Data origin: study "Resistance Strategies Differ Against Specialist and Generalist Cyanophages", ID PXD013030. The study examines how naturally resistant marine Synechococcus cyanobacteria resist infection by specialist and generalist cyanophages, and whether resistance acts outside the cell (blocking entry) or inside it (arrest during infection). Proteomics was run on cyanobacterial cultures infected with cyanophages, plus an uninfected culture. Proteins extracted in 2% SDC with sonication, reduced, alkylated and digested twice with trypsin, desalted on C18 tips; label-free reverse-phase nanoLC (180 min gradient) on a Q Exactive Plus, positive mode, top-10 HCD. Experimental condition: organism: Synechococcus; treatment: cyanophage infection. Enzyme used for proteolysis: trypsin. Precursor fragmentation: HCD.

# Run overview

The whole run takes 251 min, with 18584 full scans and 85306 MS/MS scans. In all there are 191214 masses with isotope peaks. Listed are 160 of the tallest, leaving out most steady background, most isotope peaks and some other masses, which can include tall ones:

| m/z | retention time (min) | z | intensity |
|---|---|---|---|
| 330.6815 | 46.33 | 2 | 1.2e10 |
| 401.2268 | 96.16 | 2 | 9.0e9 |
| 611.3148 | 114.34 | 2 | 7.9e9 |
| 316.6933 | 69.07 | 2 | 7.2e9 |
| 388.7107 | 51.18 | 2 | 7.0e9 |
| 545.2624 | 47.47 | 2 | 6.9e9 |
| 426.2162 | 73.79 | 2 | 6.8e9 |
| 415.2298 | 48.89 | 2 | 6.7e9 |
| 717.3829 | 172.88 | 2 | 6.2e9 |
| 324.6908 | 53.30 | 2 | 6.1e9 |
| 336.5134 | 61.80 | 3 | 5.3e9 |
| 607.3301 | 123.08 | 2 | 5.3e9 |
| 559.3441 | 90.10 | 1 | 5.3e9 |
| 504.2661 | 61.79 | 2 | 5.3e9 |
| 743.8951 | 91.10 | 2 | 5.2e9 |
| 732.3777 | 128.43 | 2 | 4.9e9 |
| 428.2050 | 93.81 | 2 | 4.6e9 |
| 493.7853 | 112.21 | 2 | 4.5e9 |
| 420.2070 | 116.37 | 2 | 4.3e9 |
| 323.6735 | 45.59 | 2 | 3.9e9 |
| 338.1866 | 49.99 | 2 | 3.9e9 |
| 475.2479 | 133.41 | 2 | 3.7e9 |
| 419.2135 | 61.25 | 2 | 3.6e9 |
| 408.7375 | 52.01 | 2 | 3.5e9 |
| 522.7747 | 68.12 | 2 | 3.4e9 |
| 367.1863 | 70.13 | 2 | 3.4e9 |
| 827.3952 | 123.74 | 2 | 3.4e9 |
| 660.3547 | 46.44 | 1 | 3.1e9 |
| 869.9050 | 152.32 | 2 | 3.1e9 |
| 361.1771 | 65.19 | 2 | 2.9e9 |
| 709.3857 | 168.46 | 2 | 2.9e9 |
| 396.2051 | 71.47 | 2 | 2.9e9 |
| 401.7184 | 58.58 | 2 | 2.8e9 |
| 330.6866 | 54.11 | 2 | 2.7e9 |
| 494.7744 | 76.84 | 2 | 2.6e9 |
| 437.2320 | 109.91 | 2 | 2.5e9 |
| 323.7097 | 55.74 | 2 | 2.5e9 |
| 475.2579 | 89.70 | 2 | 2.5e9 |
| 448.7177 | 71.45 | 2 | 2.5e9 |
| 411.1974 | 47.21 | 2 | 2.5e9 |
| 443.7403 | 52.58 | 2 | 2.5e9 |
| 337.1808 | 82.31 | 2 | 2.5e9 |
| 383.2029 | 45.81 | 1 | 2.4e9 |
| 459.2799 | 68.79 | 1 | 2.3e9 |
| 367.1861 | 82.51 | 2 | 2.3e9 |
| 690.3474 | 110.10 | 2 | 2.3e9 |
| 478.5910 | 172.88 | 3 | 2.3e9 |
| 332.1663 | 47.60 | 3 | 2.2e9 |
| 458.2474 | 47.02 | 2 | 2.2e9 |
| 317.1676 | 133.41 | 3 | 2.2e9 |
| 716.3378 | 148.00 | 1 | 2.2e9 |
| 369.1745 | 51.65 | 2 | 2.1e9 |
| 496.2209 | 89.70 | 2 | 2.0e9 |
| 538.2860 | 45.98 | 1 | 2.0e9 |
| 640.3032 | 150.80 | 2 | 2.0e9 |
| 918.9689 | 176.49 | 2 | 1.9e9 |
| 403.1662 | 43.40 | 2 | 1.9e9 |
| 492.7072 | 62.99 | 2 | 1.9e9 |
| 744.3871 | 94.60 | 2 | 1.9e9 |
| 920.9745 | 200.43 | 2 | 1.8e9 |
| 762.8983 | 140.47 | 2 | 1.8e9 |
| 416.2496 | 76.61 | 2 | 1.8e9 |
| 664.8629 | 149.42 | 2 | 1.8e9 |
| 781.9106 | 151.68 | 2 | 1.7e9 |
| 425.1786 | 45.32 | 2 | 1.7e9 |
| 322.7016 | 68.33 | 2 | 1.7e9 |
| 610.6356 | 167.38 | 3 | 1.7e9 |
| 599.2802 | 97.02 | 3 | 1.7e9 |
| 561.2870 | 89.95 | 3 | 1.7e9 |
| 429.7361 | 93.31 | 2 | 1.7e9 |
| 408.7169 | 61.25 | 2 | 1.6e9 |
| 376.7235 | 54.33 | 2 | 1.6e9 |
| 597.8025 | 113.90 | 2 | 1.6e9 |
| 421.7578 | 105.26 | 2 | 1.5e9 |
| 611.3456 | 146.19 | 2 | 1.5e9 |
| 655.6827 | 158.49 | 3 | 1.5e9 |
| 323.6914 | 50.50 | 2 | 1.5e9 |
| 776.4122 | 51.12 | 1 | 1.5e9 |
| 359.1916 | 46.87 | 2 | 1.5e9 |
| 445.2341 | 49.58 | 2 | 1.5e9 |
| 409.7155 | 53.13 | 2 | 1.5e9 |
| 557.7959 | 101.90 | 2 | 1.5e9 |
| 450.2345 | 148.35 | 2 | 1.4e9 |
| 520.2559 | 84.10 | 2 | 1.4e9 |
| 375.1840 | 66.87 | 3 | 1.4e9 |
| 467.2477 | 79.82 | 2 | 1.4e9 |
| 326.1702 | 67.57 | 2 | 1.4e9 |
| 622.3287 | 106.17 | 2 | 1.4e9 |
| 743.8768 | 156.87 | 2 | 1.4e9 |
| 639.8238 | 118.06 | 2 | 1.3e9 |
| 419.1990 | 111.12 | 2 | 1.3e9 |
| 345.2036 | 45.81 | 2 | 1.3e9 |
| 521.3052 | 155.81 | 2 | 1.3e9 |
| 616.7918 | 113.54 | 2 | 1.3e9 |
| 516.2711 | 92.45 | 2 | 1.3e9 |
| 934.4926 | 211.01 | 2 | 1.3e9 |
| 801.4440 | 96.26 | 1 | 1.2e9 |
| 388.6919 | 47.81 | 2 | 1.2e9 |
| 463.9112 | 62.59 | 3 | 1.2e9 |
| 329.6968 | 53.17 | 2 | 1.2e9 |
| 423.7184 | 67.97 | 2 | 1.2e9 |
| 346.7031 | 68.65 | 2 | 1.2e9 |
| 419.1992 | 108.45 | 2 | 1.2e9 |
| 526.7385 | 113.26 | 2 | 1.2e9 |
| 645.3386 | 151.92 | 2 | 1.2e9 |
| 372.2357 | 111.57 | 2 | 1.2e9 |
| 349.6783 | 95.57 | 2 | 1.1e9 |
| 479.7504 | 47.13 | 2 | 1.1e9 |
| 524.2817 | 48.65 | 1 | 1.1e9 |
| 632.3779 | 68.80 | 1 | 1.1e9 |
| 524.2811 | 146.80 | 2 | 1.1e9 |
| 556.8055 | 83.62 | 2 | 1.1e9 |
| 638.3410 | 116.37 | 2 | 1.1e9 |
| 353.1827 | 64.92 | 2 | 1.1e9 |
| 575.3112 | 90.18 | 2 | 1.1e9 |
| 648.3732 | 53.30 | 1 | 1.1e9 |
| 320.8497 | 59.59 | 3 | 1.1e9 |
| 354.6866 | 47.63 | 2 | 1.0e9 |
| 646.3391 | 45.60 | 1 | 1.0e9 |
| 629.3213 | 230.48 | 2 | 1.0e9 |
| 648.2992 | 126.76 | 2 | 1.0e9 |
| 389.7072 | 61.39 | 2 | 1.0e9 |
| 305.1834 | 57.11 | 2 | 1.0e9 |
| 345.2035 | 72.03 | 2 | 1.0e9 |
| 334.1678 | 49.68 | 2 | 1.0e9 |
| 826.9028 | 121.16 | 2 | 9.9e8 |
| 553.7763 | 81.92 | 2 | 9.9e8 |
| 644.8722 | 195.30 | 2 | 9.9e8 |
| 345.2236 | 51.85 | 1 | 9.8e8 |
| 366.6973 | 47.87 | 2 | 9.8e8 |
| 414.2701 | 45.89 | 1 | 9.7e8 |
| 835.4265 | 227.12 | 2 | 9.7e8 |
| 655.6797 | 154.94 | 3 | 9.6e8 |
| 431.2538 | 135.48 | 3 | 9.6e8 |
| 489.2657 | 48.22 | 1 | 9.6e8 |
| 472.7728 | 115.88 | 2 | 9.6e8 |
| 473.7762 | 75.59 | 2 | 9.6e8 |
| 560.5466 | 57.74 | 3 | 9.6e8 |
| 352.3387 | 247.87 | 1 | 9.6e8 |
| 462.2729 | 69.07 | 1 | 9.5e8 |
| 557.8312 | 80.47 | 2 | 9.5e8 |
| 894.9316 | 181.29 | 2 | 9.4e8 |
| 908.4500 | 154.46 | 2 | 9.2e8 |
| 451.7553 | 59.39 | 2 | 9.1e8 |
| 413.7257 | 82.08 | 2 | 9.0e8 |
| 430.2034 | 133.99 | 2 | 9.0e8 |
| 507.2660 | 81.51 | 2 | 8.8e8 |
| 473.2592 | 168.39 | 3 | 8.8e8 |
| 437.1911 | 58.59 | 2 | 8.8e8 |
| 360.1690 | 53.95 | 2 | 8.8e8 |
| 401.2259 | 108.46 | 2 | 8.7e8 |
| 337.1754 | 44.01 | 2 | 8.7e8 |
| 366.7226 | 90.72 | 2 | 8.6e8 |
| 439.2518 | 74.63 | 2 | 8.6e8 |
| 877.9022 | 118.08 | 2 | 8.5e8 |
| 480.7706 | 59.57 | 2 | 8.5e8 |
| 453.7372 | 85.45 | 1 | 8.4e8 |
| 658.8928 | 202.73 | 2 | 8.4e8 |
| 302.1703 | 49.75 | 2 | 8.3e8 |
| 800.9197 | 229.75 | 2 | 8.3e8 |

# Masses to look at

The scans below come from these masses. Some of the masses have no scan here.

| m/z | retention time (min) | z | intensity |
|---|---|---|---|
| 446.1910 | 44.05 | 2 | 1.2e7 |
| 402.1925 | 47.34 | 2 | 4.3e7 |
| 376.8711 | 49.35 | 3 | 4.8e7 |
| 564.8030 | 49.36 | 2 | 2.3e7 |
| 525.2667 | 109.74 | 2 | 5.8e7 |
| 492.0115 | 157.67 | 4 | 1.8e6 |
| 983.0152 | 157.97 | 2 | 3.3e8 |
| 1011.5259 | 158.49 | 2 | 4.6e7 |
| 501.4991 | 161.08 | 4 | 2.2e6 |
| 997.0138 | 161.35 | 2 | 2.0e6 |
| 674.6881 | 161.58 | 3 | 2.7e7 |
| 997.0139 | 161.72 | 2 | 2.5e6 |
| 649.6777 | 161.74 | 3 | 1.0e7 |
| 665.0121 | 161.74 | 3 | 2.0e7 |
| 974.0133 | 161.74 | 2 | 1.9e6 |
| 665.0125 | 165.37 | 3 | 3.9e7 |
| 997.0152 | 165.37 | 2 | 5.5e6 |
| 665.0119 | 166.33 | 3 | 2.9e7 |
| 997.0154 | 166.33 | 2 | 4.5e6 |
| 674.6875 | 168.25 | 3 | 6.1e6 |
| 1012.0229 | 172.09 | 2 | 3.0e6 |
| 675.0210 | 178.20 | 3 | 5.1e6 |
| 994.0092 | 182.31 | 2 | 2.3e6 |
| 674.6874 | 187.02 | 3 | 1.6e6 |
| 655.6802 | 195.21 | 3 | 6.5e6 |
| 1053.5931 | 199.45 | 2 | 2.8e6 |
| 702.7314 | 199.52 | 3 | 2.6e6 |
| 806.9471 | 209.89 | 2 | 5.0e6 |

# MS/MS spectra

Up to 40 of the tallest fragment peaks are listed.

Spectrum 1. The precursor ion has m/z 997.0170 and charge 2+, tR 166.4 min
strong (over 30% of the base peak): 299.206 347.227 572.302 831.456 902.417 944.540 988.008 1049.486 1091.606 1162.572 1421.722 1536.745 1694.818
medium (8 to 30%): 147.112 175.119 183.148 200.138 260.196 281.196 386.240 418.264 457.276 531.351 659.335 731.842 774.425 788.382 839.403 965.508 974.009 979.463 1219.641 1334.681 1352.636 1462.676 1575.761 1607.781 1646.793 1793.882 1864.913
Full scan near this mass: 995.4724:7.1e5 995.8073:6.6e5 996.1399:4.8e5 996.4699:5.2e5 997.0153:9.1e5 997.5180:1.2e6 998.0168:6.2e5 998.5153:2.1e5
Top hit: KAVSADSS(fo)GAFIGGGELASLK
Certainty: probable
Peak identities: 831.456 = y(9), 1162.572 = b(12), 988.008 = p-H2O^2+, 572.302 = b(6), 1694.818 = y(18), 1421.722 = y(15), 347.227 = y(3), 1091.606 = y(11), 299.206 = b(3), 1536.745 = y(16), 944.540 = y(10), 1049.486 = b(11), 902.417 = b(10), 457.276 = b(5), 418.264 = y(4), 1334.681 = y(14), 531.351 = y(5), 1607.781 = y(17), 147.112 = y(1), 731.842 = b(16)^2+, 1462.676 = b(16), 659.335 = b(7), 774.425 = y(8), 260.196 = y(2), 1646.793 = b(18), 839.403 = y(18)-NH3^2+, 281.196 = b(3)-H2O, 788.382 = b(17)^2+, 386.240 = b(4), 1793.882 = y(19), 1575.761 = b(17), 1864.913 = y(20), 200.138 = b(2)

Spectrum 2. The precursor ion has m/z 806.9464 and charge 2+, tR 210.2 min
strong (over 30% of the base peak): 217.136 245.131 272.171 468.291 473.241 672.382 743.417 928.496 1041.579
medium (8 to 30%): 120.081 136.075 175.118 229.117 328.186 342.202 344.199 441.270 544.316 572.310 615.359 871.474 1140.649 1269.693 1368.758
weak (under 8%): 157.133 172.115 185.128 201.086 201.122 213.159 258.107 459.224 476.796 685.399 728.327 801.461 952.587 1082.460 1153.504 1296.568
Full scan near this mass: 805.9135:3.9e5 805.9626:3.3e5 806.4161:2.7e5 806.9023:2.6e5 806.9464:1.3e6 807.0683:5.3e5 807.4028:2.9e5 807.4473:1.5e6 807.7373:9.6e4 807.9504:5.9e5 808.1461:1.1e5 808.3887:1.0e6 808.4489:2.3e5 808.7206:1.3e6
Top hit: no confident match

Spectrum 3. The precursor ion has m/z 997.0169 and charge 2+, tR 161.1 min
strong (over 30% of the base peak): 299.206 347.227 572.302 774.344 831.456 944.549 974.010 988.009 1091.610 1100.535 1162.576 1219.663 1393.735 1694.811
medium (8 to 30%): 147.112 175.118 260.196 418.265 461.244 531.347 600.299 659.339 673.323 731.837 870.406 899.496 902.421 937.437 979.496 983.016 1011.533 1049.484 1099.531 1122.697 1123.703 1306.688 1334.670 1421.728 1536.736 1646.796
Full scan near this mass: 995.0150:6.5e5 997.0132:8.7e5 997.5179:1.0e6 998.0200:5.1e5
Top hit: KAVSADSS(fo)GAFIGGGELASLK
Certainty: uncertain
Other contenders: KAVSADS(fo)SGAFIGGGELASLK (outside chance); KAVS(fo)ADSSGAFIGGGELASLK (outside chance)
Peak identities (best match): 831.456 = y(9), 1219.663 = y(13), 988.009 = p-H2O^2+, 1162.576 = b(12), 347.227 = y(3), 1091.610 = y(11), 944.549 = y(10), 572.302 = b(6), 1694.811 = y(18), 299.206 = b(3), 1049.484 = b(11), 418.265 = y(4), 531.347 = y(5), 147.112 = y(1), 902.421 = b(10), 659.339 = b(7), 260.196 = y(2), 1421.728 = y(15), 1646.796 = b(18), 1334.670 = y(14), 1536.736 = y(16), 731.837 = b(16)^2+

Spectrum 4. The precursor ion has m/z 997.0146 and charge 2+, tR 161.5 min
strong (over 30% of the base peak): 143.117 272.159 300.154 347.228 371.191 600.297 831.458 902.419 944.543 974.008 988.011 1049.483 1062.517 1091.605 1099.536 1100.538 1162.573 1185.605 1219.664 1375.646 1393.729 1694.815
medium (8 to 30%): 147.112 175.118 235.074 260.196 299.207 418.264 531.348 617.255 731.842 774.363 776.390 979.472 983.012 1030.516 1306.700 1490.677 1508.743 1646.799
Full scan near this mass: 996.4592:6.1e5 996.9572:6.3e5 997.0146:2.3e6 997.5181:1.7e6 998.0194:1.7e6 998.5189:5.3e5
Same precursor as scan 1, but 5 min earlier. A modification may sit on another residue here, which would move the fragments between the two sites. Shared peaks include scan 1's y(2), y(3), y(4), y(5), y(9), y(10), y(11) and y(18).
Top hit: KAVS(fo)ADSSGAFIGGGELASLK
Certainty: probable
Peak identities: 831.458 = y(9), 371.191 = GELA internal, 1162.573 = b(12), 300.154 = GEL internal, 1219.664 = y(13), 1091.605 = y(11), 1393.729 = y(15), 347.228 = y(3), 988.011 = p-H2O^2+, 600.297 = b(6), 944.543 = y(10), 1049.483 = b(11), 902.419 = b(10), 1694.815 = y(18), 272.159 = LAS internal, 299.207 = b(3), 1306.700 = y(14), 418.264 = y(4), 531.348 = y(5), 1508.743 = y(16), 774.363 = b(8), 147.112 = y(1), 260.196 = y(2), 1646.799 = b(18), 731.842 = b(16)^2+

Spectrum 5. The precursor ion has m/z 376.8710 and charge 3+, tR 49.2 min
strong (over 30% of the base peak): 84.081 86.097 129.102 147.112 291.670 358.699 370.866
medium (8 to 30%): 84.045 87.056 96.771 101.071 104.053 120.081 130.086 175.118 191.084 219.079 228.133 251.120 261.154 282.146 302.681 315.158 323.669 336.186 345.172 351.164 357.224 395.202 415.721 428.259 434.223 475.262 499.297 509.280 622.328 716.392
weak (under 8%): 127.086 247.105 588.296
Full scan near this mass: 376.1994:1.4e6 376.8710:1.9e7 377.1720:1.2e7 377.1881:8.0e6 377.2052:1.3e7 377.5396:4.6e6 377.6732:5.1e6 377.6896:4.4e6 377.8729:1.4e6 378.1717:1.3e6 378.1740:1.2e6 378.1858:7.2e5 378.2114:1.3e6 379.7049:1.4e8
Top hit: QGLNPK(cam)TGEK
Certainty: uncertain
Peak identities: 358.699 = y(6)^2+, 86.097 = Imm-L/I, 370.866 = p-H2O^3+, 147.112 = y(1), 129.102 = y(1)-H2O, 84.081 = Imm-K-NH3, 434.223 = y(4), 84.045 = Imm-E-H2O, 130.086 = y(1)-NH3, 415.721 = y(7)^2+, 716.392 = y(6), 395.202 = b(4)-H2O, 87.056 = Imm-N, 282.146 = b(3)-NH3, 101.071 = a(1)

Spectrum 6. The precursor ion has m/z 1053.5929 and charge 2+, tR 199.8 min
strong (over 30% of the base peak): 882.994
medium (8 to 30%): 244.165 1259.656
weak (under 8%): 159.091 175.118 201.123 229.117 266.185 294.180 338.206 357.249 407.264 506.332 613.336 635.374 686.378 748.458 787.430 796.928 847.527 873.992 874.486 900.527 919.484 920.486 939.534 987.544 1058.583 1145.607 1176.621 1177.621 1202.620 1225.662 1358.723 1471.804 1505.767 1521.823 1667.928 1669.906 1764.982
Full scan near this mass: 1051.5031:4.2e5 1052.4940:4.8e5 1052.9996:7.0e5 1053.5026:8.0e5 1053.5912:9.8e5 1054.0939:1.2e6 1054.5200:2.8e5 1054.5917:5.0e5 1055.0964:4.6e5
Top hit: EVLPPVLVNSASLTGSGQLPK
Certainty: secure
Peak identities: 882.994 = y(18)^2+, 244.165 = y(2), 1259.656 = y(13), 229.117 = b(2), 1764.982 = y(18), 1358.723 = y(14), 1471.804 = y(15), 1667.928 = y(17), 294.180 = PPV internal, 407.264 = VLPP internal, 939.534 = y(19)^2+, 874.486 = y(18)-NH3^2+, 201.123 = a(2), 506.332 = PPVLV internal, 748.458 = b(7), 987.544 = y(10), 1145.607 = y(12), 787.430 = y(8), 635.374 = b(6), 686.378 = y(7), 847.527 = b(8), 1058.583 = y(11), 873.992 = y(18)-H2O^2+, 357.249 = y(3)

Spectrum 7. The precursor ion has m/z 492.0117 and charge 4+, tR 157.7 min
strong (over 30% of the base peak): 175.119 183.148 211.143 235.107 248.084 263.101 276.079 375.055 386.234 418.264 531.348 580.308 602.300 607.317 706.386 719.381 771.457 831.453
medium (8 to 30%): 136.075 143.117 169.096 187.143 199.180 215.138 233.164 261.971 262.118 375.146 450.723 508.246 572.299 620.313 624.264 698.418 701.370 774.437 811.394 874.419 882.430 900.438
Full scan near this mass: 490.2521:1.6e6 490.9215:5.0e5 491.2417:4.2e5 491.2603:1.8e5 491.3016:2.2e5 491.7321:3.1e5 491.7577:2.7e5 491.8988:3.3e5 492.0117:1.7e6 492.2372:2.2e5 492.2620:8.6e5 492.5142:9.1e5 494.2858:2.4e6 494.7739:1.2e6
Relative to scan 4, the neutral mass is about 28.00 Da lighter. Shared peaks include scan 4's y(4), y(5) and y(9). Shifted by that mass: that scan's b(6) to 572.299, b(10) to 874.419.
Top hit: KAVSADSSGAFIGGGELASLK
Certainty: probable
Peak identities: 831.453 = y(9), 386.234 = b(4), 418.264 = y(4), 531.348 = y(5), 874.419 = b(10), 572.299 = b(6), 774.437 = y(8)

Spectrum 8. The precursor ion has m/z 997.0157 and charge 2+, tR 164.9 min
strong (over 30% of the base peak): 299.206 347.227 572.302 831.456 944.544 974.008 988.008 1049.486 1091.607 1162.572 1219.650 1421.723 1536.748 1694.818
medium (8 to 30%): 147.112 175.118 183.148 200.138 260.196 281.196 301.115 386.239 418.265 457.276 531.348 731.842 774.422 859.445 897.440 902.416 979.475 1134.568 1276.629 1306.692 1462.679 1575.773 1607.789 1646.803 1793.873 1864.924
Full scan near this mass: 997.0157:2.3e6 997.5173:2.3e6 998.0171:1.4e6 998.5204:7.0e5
The same precursor as scan 4, but 3 min later. A modification may sit on another residue here, which would move the fragments between the two sites. Shared peaks include scan 4's y(3), y(4), y(5), y(9), y(10), y(11), y(14) and y(18).
Top hit: KAVSADS(fo)SGAFIGGGELASLK
Certainty: probable
Peak identities: 831.456 = y(9), 1162.572 = b(12), 1694.818 = y(18), 988.008 = p-H2O^2+, 572.302 = b(6), 299.206 = b(3), 347.227 = y(3), 1091.607 = y(11), 1536.748 = y(16), 1421.723 = y(15), 944.544 = y(10), 1049.486 = b(11), 902.416 = b(10), 457.276 = b(5), 418.265 = y(4), 1607.789 = y(17), 531.348 = y(5), 260.196 = y(2), 147.112 = y(1), 1306.692 = y(14), 1646.803 = b(18), 1462.679 = b(16), 386.239 = b(4), 731.842 = b(16)^2+, 1793.873 = y(19), 1575.773 = b(17), 281.196 = b(3)-H2O, 1864.924 = y(20), 897.440 = y(19)^2+, 301.115 = GGGE internal, 200.138 = b(2)

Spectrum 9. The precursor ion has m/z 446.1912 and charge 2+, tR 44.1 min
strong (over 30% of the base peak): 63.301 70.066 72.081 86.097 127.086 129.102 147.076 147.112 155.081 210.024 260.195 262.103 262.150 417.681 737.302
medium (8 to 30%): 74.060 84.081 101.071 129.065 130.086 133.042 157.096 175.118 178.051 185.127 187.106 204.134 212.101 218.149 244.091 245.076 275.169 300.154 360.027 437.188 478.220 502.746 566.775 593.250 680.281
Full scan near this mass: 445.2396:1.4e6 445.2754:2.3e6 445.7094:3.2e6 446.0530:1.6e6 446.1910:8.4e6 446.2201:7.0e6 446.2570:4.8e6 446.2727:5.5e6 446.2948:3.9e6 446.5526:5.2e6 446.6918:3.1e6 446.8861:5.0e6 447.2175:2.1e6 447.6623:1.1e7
Top hit: GPGSDTDSR
Certainty: secure
Peak identities: 127.086 = a(2), 262.150 = y(2), 737.302 = y(7), 155.081 = b(2), 70.066 = Imm-P, 417.681 = y(8)^2+, 175.118 = y(1), 680.281 = y(6), 593.250 = y(5), 212.101 = b(3), 437.188 = p-H2O^2+, 478.220 = y(4), 74.060 = Imm-T

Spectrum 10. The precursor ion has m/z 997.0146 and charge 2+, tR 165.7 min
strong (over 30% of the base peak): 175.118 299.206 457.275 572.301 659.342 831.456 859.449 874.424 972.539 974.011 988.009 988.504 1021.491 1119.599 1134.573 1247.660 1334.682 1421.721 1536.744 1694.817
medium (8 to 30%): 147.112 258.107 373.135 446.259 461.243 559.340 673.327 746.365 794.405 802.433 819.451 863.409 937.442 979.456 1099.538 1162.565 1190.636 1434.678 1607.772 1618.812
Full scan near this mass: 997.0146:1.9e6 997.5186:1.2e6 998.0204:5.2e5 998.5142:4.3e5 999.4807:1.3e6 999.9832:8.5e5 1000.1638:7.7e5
Same precursor as scan 4, but 4 min later. A modification may sit on another residue here, which would move the fragments between the two sites. The peaks in common include that scan's b(3), y(1) and y(18).
Top hit: KAVSADSSGAFIGGGELAS(fo)LK
Certainty: probable
Peak identities: 859.449 = y(9), 988.504 = p-NH3^2+, 572.301 = b(6), 1134.573 = b(12), 1694.817 = y(18), 1421.721 = y(15), 988.009 = p-H2O^2+, 299.206 = b(3), 1536.744 = y(16), 1247.660 = y(13), 457.275 = b(5), 1119.599 = y(11), 1021.491 = b(11), 972.539 = y(10), 1334.682 = y(14), 874.424 = b(10), 802.433 = y(8), 559.340 = y(5), 147.112 = y(1), 1434.678 = b(16), 1607.772 = y(17), 746.365 = b(8), 446.259 = y(4), 1190.636 = y(12), 1618.812 = b(18)

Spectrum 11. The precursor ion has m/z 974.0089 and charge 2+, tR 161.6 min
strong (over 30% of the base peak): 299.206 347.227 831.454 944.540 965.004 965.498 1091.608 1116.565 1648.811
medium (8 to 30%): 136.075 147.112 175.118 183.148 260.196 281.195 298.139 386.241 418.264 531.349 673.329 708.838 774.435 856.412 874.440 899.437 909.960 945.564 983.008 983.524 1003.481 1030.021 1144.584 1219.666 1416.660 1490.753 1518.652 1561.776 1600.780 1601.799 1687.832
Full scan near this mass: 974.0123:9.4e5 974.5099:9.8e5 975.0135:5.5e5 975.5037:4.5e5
Top hit: KAVSAD(-h2o)SSGAFIGGGELASLK
Certainty: uncertain
Other contenders: KAVSADSS(-h2o)GAFIGGGELASLK (outside chance); KAVSADS(-h2o)SGAFIGGGELASLK (outside chance)
Peak identities (best match): 831.454 = y(9), 965.498 = p-NH3^2+, 1116.565 = b(12), 965.004 = p-H2O^2+, 1648.811 = y(18), 347.227 = y(3), 299.206 = b(3), 1091.608 = y(11), 944.540 = y(10), 147.112 = y(1), 856.412 = b(10), 418.264 = y(4), 1003.481 = b(11), 1561.776 = y(17), 1219.666 = y(13), 260.196 = y(2), 774.435 = y(8), 708.838 = b(16)^2+, 874.440 = y(19)^2+, 1416.660 = b(16), 1490.753 = y(16), 1600.780 = b(18), 281.195 = b(3)-H2O, 531.349 = y(5), 909.960 = y(20)^2+, 1687.832 = b(19), 386.241 = b(4)

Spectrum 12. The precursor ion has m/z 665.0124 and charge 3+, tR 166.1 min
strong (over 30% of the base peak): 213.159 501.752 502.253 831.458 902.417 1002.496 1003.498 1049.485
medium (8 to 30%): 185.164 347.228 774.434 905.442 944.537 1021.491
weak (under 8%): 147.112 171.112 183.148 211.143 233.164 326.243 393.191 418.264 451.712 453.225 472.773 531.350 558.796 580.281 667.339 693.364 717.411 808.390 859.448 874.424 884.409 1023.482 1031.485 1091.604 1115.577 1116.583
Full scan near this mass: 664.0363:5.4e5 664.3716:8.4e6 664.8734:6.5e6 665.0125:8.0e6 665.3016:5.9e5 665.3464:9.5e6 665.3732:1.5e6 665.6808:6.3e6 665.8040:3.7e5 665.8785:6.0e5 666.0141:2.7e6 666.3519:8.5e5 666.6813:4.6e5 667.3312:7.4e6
Top hit: KAVSADSS(fo)GAFIGGGELASLK
Certainty: outside chance
Other contenders: KAVSADS(fo)SGAFIGGGELASLK (outside chance); KAVS(fo)ADSSGAFIGGGELASLK (outside chance); (fo)-KAVSADSSGAFIGGGELASLK (outside chance)
Peak identities (best match): 831.458 = y(9), 1049.485 = b(11), 902.417 = b(10), 774.434 = y(8), 944.537 = y(10), 347.228 = y(3), 1021.491 = a(11), 717.411 = y(7), 874.424 = a(10), 418.264 = y(4), 531.350 = y(5), 451.712 = b(10)^2+, 147.112 = y(1), 884.409 = b(10)-H2O, 1091.604 = y(11), 171.112 = AV internal, 472.773 = y(10)^2+

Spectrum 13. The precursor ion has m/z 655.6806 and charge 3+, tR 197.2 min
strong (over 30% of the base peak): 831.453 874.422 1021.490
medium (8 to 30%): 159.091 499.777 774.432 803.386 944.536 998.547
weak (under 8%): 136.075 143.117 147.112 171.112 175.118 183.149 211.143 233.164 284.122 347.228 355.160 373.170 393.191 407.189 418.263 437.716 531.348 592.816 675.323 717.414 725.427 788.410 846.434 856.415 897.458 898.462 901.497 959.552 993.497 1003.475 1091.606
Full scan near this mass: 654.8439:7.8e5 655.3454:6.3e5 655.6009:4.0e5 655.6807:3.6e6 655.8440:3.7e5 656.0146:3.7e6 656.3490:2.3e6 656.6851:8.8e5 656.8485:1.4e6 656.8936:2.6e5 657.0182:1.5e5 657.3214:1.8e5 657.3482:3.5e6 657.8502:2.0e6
Same neutral mass as scan 7, at another charge, but 40 min later. Shared peaks include scan 7's b(10), y(4), y(5), y(8) and y(9).
Top hit: KAVSADSSGAFIGGGELASLK
Certainty: secure
Peak identities: 831.453 = y(9), 1021.490 = b(11), 874.422 = b(10), 774.432 = y(8), 944.536 = y(10), 803.386 = b(9), 347.228 = y(3), 717.414 = y(7), 143.117 = AV-CO internal, 418.263 = y(4), 531.348 = y(5), 1003.475 = b(11)-H2O, 171.112 = AV internal, 437.716 = b(10)^2+, 993.497 = a(11), 846.434 = a(10), 856.415 = b(10)-H2O, 393.191 = b(9)-H2O^2+, 1091.606 = y(11), 147.112 = y(1), 373.170 = VSAD internal

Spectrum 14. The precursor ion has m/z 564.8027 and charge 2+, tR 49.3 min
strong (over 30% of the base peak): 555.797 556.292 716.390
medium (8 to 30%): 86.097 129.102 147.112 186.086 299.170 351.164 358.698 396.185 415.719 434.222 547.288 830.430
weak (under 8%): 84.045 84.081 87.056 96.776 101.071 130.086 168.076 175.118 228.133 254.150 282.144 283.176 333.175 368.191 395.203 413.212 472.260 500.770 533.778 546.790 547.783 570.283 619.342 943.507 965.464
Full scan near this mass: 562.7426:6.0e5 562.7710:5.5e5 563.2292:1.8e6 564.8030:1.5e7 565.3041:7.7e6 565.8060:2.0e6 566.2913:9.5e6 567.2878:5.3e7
Top hit: QGLNPK(cam)TGEK
Certainty: probable
Peak identities: 556.292 = p-NH3^2+, 555.797 = p-H2O^2+, 716.390 = y(6), 86.097 = Imm-L/I, 830.430 = y(7), 147.112 = y(1), 299.170 = b(3), 434.222 = y(4), 186.086 = b(2), 129.102 = y(1)-H2O, 415.719 = y(7)^2+, 358.698 = y(6)^2+, 396.185 = b(4)-NH3, 84.081 = Imm-K-NH3, 282.144 = b(3)-NH3, 101.071 = a(1), 395.203 = b(4)-H2O, 228.133 = LN internal, 333.175 = y(3), 283.176 = PK(cam) internal, 84.045 = Imm-E-H2O, 619.342 = y(5), 472.260 = y(8)^2+, 130.086 = y(1)-NH3, 413.212 = b(4), 965.464 = b(9)-NH3, 87.056 = Imm-N, 570.283 = PK(cam)TGE internal, 500.770 = y(9)^2+, 943.507 = y(8), 168.076 = b(2)-H2O

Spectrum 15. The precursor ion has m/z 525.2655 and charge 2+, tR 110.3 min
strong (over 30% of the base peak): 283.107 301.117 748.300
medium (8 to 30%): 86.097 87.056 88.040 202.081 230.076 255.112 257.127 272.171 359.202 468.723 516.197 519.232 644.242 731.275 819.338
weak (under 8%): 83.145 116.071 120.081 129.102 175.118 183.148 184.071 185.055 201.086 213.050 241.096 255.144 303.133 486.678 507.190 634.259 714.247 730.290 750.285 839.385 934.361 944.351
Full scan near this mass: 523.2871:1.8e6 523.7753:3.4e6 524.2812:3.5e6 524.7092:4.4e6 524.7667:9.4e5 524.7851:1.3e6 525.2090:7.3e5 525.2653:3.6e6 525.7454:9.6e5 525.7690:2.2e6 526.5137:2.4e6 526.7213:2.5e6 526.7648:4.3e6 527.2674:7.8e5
Top hit: IPN(deam)GELYSR
Certainty: uncertain
Peak identities: 468.723 = y(8)^2+, 86.097 = Imm-L/I, 175.118 = y(1), 839.385 = y(7), 183.148 = a(2)

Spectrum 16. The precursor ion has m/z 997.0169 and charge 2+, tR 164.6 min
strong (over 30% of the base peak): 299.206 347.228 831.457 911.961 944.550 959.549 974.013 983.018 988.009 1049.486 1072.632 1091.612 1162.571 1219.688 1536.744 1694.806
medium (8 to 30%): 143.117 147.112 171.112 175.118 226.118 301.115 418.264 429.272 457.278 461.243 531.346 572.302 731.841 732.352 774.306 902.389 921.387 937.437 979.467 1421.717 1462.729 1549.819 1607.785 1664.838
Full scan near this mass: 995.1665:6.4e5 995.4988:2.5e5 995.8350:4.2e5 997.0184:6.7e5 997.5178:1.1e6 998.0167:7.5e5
Top hit: KAVSADS(fo)SGAFIGGGELASLK
Certainty: uncertain
Other contenders: KAVSADSS(fo)GAFIGGGELASLK (uncertain)
Peak identities (best match): 831.457 = y(9), 988.009 = p-H2O^2+, 1162.571 = b(12), 1694.806 = y(18), 347.228 = y(3), 1049.486 = b(11), 1091.612 = y(11), 1536.744 = y(16), 299.206 = b(3), 944.550 = y(10), 572.302 = b(6), 1421.717 = y(15), 143.117 = AV-CO internal, 531.346 = y(5), 457.278 = b(5), 418.264 = y(4), 171.112 = AV internal, 147.112 = y(1), 1607.785 = y(17), 731.841 = b(16)^2+, 301.115 = GGGE internal

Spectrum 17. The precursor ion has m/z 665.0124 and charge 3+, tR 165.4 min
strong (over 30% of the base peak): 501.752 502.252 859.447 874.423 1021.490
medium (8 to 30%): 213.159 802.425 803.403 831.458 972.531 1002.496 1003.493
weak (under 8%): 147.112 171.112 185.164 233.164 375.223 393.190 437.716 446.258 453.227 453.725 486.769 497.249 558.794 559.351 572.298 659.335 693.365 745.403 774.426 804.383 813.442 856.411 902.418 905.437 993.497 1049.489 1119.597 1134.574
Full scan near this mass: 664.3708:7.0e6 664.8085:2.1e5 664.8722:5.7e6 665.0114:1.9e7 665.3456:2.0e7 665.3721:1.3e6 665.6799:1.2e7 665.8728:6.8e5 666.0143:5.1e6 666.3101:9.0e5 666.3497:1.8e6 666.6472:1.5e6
The same neutral mass as scan 10, at another charge and at about the same time. Recurring here: scan 10's b(11), b(12), y(1), y(4), y(8), y(9), y(10) and y(11).
Top hit: KAVSADSSGAFIGGGELAS(fo)LK
Certainty: probable
Peak identities: 859.447 = y(9), 1021.490 = b(11), 874.423 = b(10), 802.425 = y(8), 972.531 = y(10), 745.403 = y(7), 446.258 = y(4), 437.716 = b(10)^2+, 1119.597 = y(11), 171.112 = AV internal, 393.190 = b(9)-H2O^2+, 659.335 = b(7), 375.223 = y(3), 856.411 = b(10)-H2O, 993.497 = a(11), 572.298 = b(6), 1134.574 = b(12), 147.112 = y(1), 486.769 = y(10)^2+

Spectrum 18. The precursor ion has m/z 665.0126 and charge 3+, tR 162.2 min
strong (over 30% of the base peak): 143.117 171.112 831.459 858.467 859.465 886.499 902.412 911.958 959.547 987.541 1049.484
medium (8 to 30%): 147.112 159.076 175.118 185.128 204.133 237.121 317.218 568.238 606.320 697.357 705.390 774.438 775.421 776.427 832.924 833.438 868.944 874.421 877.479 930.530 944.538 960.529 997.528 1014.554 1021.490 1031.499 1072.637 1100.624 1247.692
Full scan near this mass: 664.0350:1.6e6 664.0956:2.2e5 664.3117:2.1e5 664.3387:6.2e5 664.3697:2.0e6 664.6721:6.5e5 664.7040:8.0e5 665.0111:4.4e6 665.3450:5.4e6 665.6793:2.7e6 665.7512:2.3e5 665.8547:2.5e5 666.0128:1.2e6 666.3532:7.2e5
Top hit: KAVS(fo)ADSSGAFIGGGELASLK
Certainty: outside chance
Other contenders: KAVSADS(fo)SGAFIGGGELASLK (outside chance); KAVSADSS(fo)GAFIGGGELASLK (outside chance); K(fo)AVSADSSGAFIGGGELASLK (outside chance)
Peak identities (best match): 831.459 = y(9), 1049.484 = b(11), 902.412 = b(10), 1021.490 = a(11), 774.438 = y(8), 944.538 = y(10), 874.421 = a(10), 147.112 = y(1), 697.357 = y(15)^2+, 1031.499 = b(11)-H2O

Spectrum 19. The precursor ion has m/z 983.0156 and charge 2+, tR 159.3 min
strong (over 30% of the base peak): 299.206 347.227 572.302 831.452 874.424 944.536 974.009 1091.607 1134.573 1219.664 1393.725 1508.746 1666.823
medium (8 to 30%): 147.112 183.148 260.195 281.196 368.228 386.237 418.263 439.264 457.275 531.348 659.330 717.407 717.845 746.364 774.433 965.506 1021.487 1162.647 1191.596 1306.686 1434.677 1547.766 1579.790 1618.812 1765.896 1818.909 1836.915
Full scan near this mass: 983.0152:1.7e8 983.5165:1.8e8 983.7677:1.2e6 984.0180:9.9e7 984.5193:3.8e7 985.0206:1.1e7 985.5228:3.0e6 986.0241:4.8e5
Same neutral mass as scan 7, in a different charge state, but 2 min later. Recurring here: that scan's b(4), b(6), b(10), y(4), y(5), y(8) and y(9).
Top hit: KAVSADSSGAFIGGGELASLK
Certainty: secure
Peak identities: 831.452 = y(9), 1134.573 = b(12), 572.302 = b(6), 974.009 = p-H2O^2+, 1393.725 = y(15), 1666.823 = y(18), 1091.607 = y(11), 1219.664 = y(13), 874.424 = b(10), 944.536 = y(10), 1508.746 = y(16), 299.206 = b(3), 347.227 = y(3), 1021.487 = b(11), 457.275 = b(5), 418.263 = y(4), 1306.686 = y(14), 774.433 = y(8), 746.364 = b(8), 1579.790 = y(17), 1618.812 = b(18), 1162.647 = y(12), 147.112 = y(1), 717.845 = b(16)^2+, 531.348 = y(5), 281.196 = b(3)-H2O, 260.195 = y(2), 659.330 = b(7), 1434.677 = b(16), 386.237 = b(4), 1191.596 = b(13), 1765.896 = y(19), 439.264 = b(5)-H2O, 1836.915 = y(20), 1547.766 = b(17), 368.228 = b(4)-H2O, 1818.909 = b(20), 717.407 = y(7)

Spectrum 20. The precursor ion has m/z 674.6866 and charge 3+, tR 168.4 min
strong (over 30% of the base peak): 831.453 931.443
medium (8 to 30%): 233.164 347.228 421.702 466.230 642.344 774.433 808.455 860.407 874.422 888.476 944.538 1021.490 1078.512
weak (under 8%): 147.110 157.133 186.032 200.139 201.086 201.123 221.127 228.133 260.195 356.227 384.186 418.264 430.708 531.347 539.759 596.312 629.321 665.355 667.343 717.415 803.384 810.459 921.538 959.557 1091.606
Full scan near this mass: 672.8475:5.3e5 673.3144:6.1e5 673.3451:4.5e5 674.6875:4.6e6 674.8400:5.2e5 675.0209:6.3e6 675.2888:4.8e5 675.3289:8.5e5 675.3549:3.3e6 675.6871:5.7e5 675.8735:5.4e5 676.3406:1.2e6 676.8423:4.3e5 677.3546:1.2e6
Top hit: (cam)-KAVSADSSGAFIGGGELASLK
Certainty: uncertain
Other contenders: K(cam)AVSADSSGAFIGGGELASLK (outside chance)
Peak identities (best match): 831.453 = y(9), 931.443 = b(10), 1078.512 = b(11), 774.433 = y(8), 944.538 = y(10), 860.407 = b(9), 421.702 = b(9)-H2O^2+, 347.228 = y(3), 466.230 = b(10)^2+, 228.133 = IGG internal, 1091.606 = y(11), 717.415 = y(7), 629.321 = b(6), 418.264 = y(4), 147.110 = y(1), 531.347 = y(5), 356.227 = b(3), 803.384 = b(8), 539.759 = b(11)^2+, 201.123 = y(4)-NH3^2+, 430.708 = b(9)^2+, 260.195 = y(2)

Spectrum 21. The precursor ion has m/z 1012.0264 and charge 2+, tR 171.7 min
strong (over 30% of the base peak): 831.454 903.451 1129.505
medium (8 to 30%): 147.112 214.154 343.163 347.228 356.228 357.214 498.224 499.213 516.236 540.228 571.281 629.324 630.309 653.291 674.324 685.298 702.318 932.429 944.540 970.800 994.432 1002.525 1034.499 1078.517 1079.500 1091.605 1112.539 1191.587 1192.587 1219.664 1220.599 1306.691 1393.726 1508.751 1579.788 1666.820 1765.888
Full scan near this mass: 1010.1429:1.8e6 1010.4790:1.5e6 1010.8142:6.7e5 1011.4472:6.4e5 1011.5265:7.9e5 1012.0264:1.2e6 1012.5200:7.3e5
Top hit: K(cm)AVSADSSGAFIGGGELASLK
Certainty: outside chance
Peak identities: 831.454 = y(9), 1666.820 = y(18), 1393.726 = y(15), 1091.605 = y(11), 944.540 = y(10), 1219.664 = y(13), 1508.751 = y(16), 357.214 = b(3), 1306.691 = y(14), 347.228 = y(3), 1192.587 = b(12), 630.309 = b(6), 1579.788 = y(17), 932.429 = b(10), 1079.500 = b(11), 1765.888 = y(19), 147.112 = y(1)

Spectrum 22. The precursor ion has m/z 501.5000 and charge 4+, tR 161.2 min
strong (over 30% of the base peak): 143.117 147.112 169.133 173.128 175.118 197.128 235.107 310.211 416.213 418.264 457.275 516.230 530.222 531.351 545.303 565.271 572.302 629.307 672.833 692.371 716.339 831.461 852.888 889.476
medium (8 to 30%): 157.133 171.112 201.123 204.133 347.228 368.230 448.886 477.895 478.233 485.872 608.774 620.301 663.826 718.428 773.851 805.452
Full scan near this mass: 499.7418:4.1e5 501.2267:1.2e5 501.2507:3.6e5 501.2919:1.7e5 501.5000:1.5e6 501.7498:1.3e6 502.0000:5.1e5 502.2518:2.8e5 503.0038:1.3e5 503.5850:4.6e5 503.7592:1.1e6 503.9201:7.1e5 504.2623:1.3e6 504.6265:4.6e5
Top hit: no confident match

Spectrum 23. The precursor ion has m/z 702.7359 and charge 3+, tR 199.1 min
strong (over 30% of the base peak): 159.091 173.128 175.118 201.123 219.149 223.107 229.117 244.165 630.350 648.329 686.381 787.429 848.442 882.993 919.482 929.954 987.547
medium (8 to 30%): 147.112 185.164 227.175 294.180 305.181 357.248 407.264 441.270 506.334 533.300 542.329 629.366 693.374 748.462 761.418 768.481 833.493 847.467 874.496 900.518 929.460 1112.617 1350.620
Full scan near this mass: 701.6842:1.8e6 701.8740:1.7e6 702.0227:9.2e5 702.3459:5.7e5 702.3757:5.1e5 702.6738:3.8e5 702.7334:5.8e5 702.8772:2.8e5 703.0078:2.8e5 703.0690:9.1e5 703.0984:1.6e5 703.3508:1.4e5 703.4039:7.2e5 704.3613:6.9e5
Same neutral mass as scan 6, at another charge. The peaks in common include that scan's b(2), b(7), y(2), y(3), y(7), y(8), y(10) and y(18)^2+.
Top hit: EVLPPVLVNSASLTGSGQLPK
Certainty: probable
Peak identities: 686.381 = y(7), 787.429 = y(8), 229.117 = b(2), 201.123 = a(2), 882.993 = y(18)^2+, 244.165 = y(2), 987.547 = y(10), 407.264 = VLPP internal, 147.112 = y(1), 748.462 = b(7), 900.518 = y(9), 629.366 = y(6), 294.180 = PPV internal, 357.248 = y(3), 542.329 = y(5), 506.334 = PPVLV internal

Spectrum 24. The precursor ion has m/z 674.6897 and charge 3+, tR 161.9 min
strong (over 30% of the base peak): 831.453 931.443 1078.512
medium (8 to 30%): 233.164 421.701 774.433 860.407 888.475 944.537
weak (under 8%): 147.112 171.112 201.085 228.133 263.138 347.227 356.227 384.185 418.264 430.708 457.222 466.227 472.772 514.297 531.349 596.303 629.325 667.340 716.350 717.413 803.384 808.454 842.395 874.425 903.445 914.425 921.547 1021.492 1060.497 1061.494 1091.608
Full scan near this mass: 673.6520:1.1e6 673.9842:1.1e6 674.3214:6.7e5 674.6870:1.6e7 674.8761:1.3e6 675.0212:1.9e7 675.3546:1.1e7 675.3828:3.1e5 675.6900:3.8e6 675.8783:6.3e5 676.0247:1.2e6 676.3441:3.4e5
Top hit: (cam)-KAVSADSSGAFIGGGELASLK
Certainty: uncertain
Other contenders: K(cam)AVSADSSGAFIGGGELASLK (outside chance)
Peak identities (best match): 831.453 = y(9), 931.443 = b(10), 1078.512 = b(11), 774.433 = y(8), 944.537 = y(10), 860.407 = b(9), 421.701 = b(9)-H2O^2+, 347.227 = y(3), 717.413 = y(7), 430.708 = b(9)^2+, 629.325 = b(6), 418.264 = y(4), 1091.608 = y(11), 466.227 = b(10)^2+, 531.349 = y(5), 803.384 = b(8), 171.112 = AV internal, 356.227 = b(3), 472.772 = y(10)^2+, 596.303 = b(12)^2+, 914.425 = b(10)-NH3, 1061.494 = b(11)-NH3, 147.112 = y(1), 842.395 = b(9)-H2O, 457.222 = b(10)-H2O^2+, 903.445 = a(10), 1060.497 = b(11)-H2O, 228.133 = IGG internal, 716.350 = b(7), 514.297 = b(5)

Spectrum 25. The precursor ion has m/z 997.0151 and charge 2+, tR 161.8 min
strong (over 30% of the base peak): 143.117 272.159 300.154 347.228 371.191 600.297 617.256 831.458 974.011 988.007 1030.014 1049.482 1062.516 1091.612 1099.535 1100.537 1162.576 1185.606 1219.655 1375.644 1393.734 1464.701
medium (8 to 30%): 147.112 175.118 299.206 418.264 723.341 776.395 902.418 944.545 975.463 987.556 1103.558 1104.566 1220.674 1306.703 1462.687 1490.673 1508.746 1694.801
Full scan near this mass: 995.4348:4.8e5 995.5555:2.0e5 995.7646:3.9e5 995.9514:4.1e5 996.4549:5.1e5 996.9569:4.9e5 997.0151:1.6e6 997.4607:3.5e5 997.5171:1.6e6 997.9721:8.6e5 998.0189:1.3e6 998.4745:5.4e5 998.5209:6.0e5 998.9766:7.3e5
Same precursor as scan 4 and at about the same time. Shared peaks include scan 4's y(9), y(10), y(11), y(13), y(14), y(15), y(16) and y(18).
Top hit: KAVS(fo)ADSSGAFIGGGELASLK
Certainty: probable
Peak identities: 371.191 = GELA internal, 831.458 = y(9), 300.154 = GEL internal, 1162.576 = b(12), 988.007 = p-H2O^2+, 272.159 = LAS internal, 1393.734 = y(15), 1091.612 = y(11), 600.297 = b(6), 1219.655 = y(13), 347.228 = y(3), 1049.482 = b(11), 902.418 = b(10), 944.545 = y(10), 1694.801 = y(18), 299.206 = b(3), 1306.703 = y(14), 1508.746 = y(16), 418.264 = y(4), 147.112 = y(1), 1462.687 = b(16), 723.341 = b(16)-NH3^2+

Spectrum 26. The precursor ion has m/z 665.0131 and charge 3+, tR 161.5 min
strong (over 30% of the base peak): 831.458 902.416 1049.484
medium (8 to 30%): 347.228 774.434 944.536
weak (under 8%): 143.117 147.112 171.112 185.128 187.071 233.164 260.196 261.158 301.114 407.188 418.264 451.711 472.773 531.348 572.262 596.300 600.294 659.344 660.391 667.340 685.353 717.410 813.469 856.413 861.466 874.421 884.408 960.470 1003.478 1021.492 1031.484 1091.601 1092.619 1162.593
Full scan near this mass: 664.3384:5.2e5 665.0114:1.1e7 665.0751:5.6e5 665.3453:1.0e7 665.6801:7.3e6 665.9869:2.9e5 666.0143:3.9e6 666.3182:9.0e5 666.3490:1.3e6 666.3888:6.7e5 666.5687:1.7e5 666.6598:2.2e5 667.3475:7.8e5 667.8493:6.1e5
Top hit: KAVS(fo)ADSSGAFIGGGELASLK
Certainty: uncertain
Other contenders: (fo)-KAVSADSSGAFIGGGELASLK (outside chance); KAVSADSS(fo)GAFIGGGELASLK (outside chance)
Peak identities (best match): 831.458 = y(9), 1049.484 = b(11), 902.416 = b(10), 774.434 = y(8), 944.536 = y(10), 347.228 = y(3), 233.164 = FI-CO internal, 717.410 = y(7), 418.264 = y(4), 531.348 = y(5), 1031.484 = b(11)-H2O, 1021.492 = a(11), 472.773 = y(10)^2+, 407.188 = b(9)-H2O^2+, 147.112 = y(1), 451.711 = b(10)^2+, 884.408 = b(10)-H2O, 171.112 = AV internal, 874.421 = a(10), 143.117 = AV-CO internal, 1091.601 = y(11), 600.294 = b(6), 261.158 = FI internal, 185.128 = LA internal, 660.391 = y(6), 301.114 = GGGE internal, 260.196 = y(2), 187.071 = S(fo)A internal

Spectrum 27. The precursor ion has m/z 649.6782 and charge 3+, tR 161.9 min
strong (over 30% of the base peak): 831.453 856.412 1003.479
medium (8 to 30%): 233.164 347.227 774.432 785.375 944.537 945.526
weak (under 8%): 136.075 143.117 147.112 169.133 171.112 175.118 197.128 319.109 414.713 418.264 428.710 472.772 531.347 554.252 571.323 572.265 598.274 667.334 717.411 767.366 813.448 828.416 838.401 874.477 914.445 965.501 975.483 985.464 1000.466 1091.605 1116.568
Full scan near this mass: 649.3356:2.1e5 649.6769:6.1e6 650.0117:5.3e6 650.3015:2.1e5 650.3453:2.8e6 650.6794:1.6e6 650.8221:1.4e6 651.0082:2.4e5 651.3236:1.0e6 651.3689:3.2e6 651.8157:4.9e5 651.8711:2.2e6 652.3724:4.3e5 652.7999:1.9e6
Top hit: KAVSAD(-h2o)SSGAFIGGGELASLK
Certainty: uncertain
Other contenders: KAVS(-h2o)ADSSGAFIGGGELASLK (outside chance); KAVSADS(-h2o)SGAFIGGGELASLK (outside chance); KAVSADSS(-h2o)GAFIGGGELASLK (outside chance)
Peak identities (best match): 831.453 = y(9), 1003.479 = b(11), 856.412 = b(10), 774.432 = y(8), 944.537 = y(10), 785.375 = b(9), 347.227 = y(3), 717.411 = y(7), 531.347 = y(5), 418.264 = y(4), 985.464 = b(11)-H2O, 143.117 = AV-CO internal, 428.710 = b(10)^2+, 975.483 = a(11), 838.401 = b(10)-H2O, 1091.605 = y(11), 171.112 = AV internal, 828.416 = a(10), 147.112 = y(1), 472.772 = y(10)^2+, 813.448 = y(9)-H2O, 767.366 = b(9)-H2O, 1116.568 = b(12)

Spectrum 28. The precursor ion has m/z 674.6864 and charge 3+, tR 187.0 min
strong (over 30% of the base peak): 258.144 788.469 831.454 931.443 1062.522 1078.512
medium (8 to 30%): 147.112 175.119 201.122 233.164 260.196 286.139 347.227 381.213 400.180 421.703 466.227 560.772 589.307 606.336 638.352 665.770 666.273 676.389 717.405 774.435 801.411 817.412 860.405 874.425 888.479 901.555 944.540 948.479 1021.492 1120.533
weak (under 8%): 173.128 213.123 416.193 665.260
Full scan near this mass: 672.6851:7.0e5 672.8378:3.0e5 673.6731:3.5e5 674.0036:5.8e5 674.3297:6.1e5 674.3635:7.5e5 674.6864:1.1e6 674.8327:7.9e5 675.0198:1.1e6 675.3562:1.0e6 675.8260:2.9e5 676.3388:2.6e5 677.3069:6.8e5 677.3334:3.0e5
Top hit: K(cam)AVSADSSGAFIGGGELASLK
Certainty: outside chance
Other contenders: (cam)-KAVSADSSGAFIGGGELASLK (outside chance)
Peak identities (best match): 831.454 = y(9), 258.144 = AVS internal, 931.443 = b(10), 1078.512 = b(11), 774.435 = y(8), 944.540 = y(10), 860.405 = b(9), 147.112 = y(1), 717.405 = y(7), 201.122 = y(4)-NH3^2+, 421.703 = b(9)-H2O^2+, 347.227 = y(3), 260.196 = y(2), 466.227 = b(10)^2+

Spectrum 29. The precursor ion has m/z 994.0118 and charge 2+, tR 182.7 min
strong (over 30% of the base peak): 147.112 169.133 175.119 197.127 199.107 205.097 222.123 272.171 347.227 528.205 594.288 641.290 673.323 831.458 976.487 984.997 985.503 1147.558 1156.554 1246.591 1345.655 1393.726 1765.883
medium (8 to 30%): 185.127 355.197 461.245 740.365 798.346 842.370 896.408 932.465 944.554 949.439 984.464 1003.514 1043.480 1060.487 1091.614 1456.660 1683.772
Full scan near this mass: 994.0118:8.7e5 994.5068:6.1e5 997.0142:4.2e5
Top hit: no confident match

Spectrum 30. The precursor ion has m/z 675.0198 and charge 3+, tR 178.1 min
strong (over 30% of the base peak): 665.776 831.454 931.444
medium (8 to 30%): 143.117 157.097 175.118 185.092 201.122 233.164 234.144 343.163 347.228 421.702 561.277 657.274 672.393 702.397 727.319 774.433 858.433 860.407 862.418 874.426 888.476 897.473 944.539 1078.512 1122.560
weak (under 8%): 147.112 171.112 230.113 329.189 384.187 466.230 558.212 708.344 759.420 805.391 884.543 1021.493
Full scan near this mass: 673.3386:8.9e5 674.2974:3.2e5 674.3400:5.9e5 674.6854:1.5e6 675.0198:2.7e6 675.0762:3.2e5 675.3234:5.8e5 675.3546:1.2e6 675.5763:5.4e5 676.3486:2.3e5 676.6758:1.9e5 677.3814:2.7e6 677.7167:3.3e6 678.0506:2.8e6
Top hit: none found

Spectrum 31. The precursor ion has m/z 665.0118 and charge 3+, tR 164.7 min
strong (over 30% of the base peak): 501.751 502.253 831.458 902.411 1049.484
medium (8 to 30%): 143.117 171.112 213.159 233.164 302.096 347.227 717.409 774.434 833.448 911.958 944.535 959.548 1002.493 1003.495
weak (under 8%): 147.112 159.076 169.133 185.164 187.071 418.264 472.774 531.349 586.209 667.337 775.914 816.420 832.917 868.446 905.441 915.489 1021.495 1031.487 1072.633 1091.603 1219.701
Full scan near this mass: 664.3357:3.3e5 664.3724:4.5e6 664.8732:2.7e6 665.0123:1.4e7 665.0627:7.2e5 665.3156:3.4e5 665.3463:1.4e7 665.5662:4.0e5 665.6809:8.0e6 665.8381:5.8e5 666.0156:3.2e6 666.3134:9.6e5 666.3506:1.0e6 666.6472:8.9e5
Top hit: KAVSADSS(fo)GAFIGGGELASLK
Certainty: outside chance
Other contenders: KAVSADS(fo)SGAFIGGGELASLK (outside chance); KAVS(fo)ADSSGAFIGGGELASLK (outside chance); K(fo)AVSADSSGAFIGGGELASLK (outside chance)
Peak identities (best match): 831.458 = y(9), 1049.484 = b(11), 902.411 = b(10), 774.434 = y(8), 143.117 = AV-CO internal, 944.535 = y(10), 171.112 = AV internal, 717.409 = y(7), 347.227 = y(3), 418.264 = y(4), 1021.495 = a(11), 531.349 = y(5), 472.774 = y(10)^2+, 147.112 = y(1), 159.076 = SA internal, 1091.603 = y(11), 187.071 = AD internal

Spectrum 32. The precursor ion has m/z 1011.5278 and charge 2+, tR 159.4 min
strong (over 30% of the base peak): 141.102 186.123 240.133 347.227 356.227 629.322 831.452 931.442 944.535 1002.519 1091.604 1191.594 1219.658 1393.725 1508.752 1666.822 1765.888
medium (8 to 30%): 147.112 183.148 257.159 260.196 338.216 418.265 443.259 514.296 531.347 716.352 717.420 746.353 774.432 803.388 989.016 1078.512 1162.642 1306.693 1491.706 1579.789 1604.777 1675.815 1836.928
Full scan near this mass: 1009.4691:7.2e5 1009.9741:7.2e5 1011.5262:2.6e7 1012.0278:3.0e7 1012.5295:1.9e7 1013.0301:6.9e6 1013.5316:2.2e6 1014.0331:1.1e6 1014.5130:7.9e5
Relative to scan 13, this peptide measures about 57.02 Da heavier. Recurring here: scan 13's y(1), y(3), y(4), y(5), y(8), y(9), y(10) and y(11). Shifted by that mass: that scan's b(10) to 931.442, b(11) to 1078.512.
Top hit: (cam)-KAVSADSSGAFIGGGELASLK
Certainty: probable
Peak identities: 831.452 = y(9), 1666.822 = y(18), 629.322 = b(6), 1393.725 = y(15), 356.227 = b(3), 186.123 = b(1), 1191.594 = b(12), 1002.519 = p-H2O^2+, 1765.888 = y(19), 347.227 = y(3), 1508.752 = y(16), 1091.604 = y(11), 944.535 = y(10), 1219.658 = y(13), 931.442 = b(10), 240.133 = b(2)-NH3, 1078.512 = b(11), 1306.693 = y(14), 1579.789 = y(17), 803.388 = b(8), 1836.928 = y(20), 418.265 = y(4), 774.432 = y(8), 531.347 = y(5), 514.296 = b(5), 746.353 = b(16)^2+, 716.352 = b(7), 1491.706 = b(16), 1675.815 = b(18), 260.196 = y(2), 257.159 = b(2), 147.112 = y(1), 443.259 = b(4), 1162.642 = y(12), 1604.777 = b(17), 338.216 = b(3)-H2O

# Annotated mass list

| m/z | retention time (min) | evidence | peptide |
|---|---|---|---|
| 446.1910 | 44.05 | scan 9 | GPGSDTDSR |
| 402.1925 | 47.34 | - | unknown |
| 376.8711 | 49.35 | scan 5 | QGLNPK(cam)TGEK (only a guess) |
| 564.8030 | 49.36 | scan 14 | QGLNPK(cam)TGEK |
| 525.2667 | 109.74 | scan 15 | IPN(deam)GELYSR (only a guess) |
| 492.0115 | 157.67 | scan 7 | KAVSADSSGAFIGGGELASLK |
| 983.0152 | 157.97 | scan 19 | KAVSADSSGAFIGGGELASLK |
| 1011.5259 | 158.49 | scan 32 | (cam)-KAVSADSSGAFIGGGELASLK |
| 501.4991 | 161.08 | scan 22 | unknown |
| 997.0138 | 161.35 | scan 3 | KAVSADSS(fo)GAFIGGGELASLK (site uncertain) |
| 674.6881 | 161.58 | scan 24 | (cam)-KAVSADSSGAFIGGGELASLK (only a guess) |
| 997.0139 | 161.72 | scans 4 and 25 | KAVS(fo)ADSSGAFIGGGELASLK |
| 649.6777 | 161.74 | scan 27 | KAVSAD(-h2o)SSGAFIGGGELASLK (site uncertain) |
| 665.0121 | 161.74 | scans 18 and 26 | KAVS(fo)ADSSGAFIGGGELASLK (only a guess) |
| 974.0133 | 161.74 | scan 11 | KAVSAD(-h2o)SSGAFIGGGELASLK (site uncertain) |
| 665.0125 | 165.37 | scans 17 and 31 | KAVSADSSGAFIGGGELAS(fo)LK |
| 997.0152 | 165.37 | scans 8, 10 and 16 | KAVSADSSGAFIGGGELAS(fo)LK |
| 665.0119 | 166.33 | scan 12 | KAVSADSS(fo)GAFIGGGELASLK (only a guess) |
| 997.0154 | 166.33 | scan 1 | KAVSADSS(fo)GAFIGGGELASLK |
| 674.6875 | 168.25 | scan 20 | (cam)-KAVSADSSGAFIGGGELASLK (only a guess) |
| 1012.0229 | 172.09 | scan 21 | K(cm)AVSADSSGAFIGGGELASLK (only a guess) |
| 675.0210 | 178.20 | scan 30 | unknown |
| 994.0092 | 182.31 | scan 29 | unknown |
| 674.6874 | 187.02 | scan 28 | K(cam)AVSADSSGAFIGGGELASLK (only a guess) |
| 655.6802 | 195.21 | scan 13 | KAVSADSSGAFIGGGELASLK |
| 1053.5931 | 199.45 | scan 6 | EVLPPVLVNSASLTGSGQLPK |
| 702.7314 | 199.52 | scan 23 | EVLPPVLVNSASLTGSGQLPK |
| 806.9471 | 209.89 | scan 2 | unknown |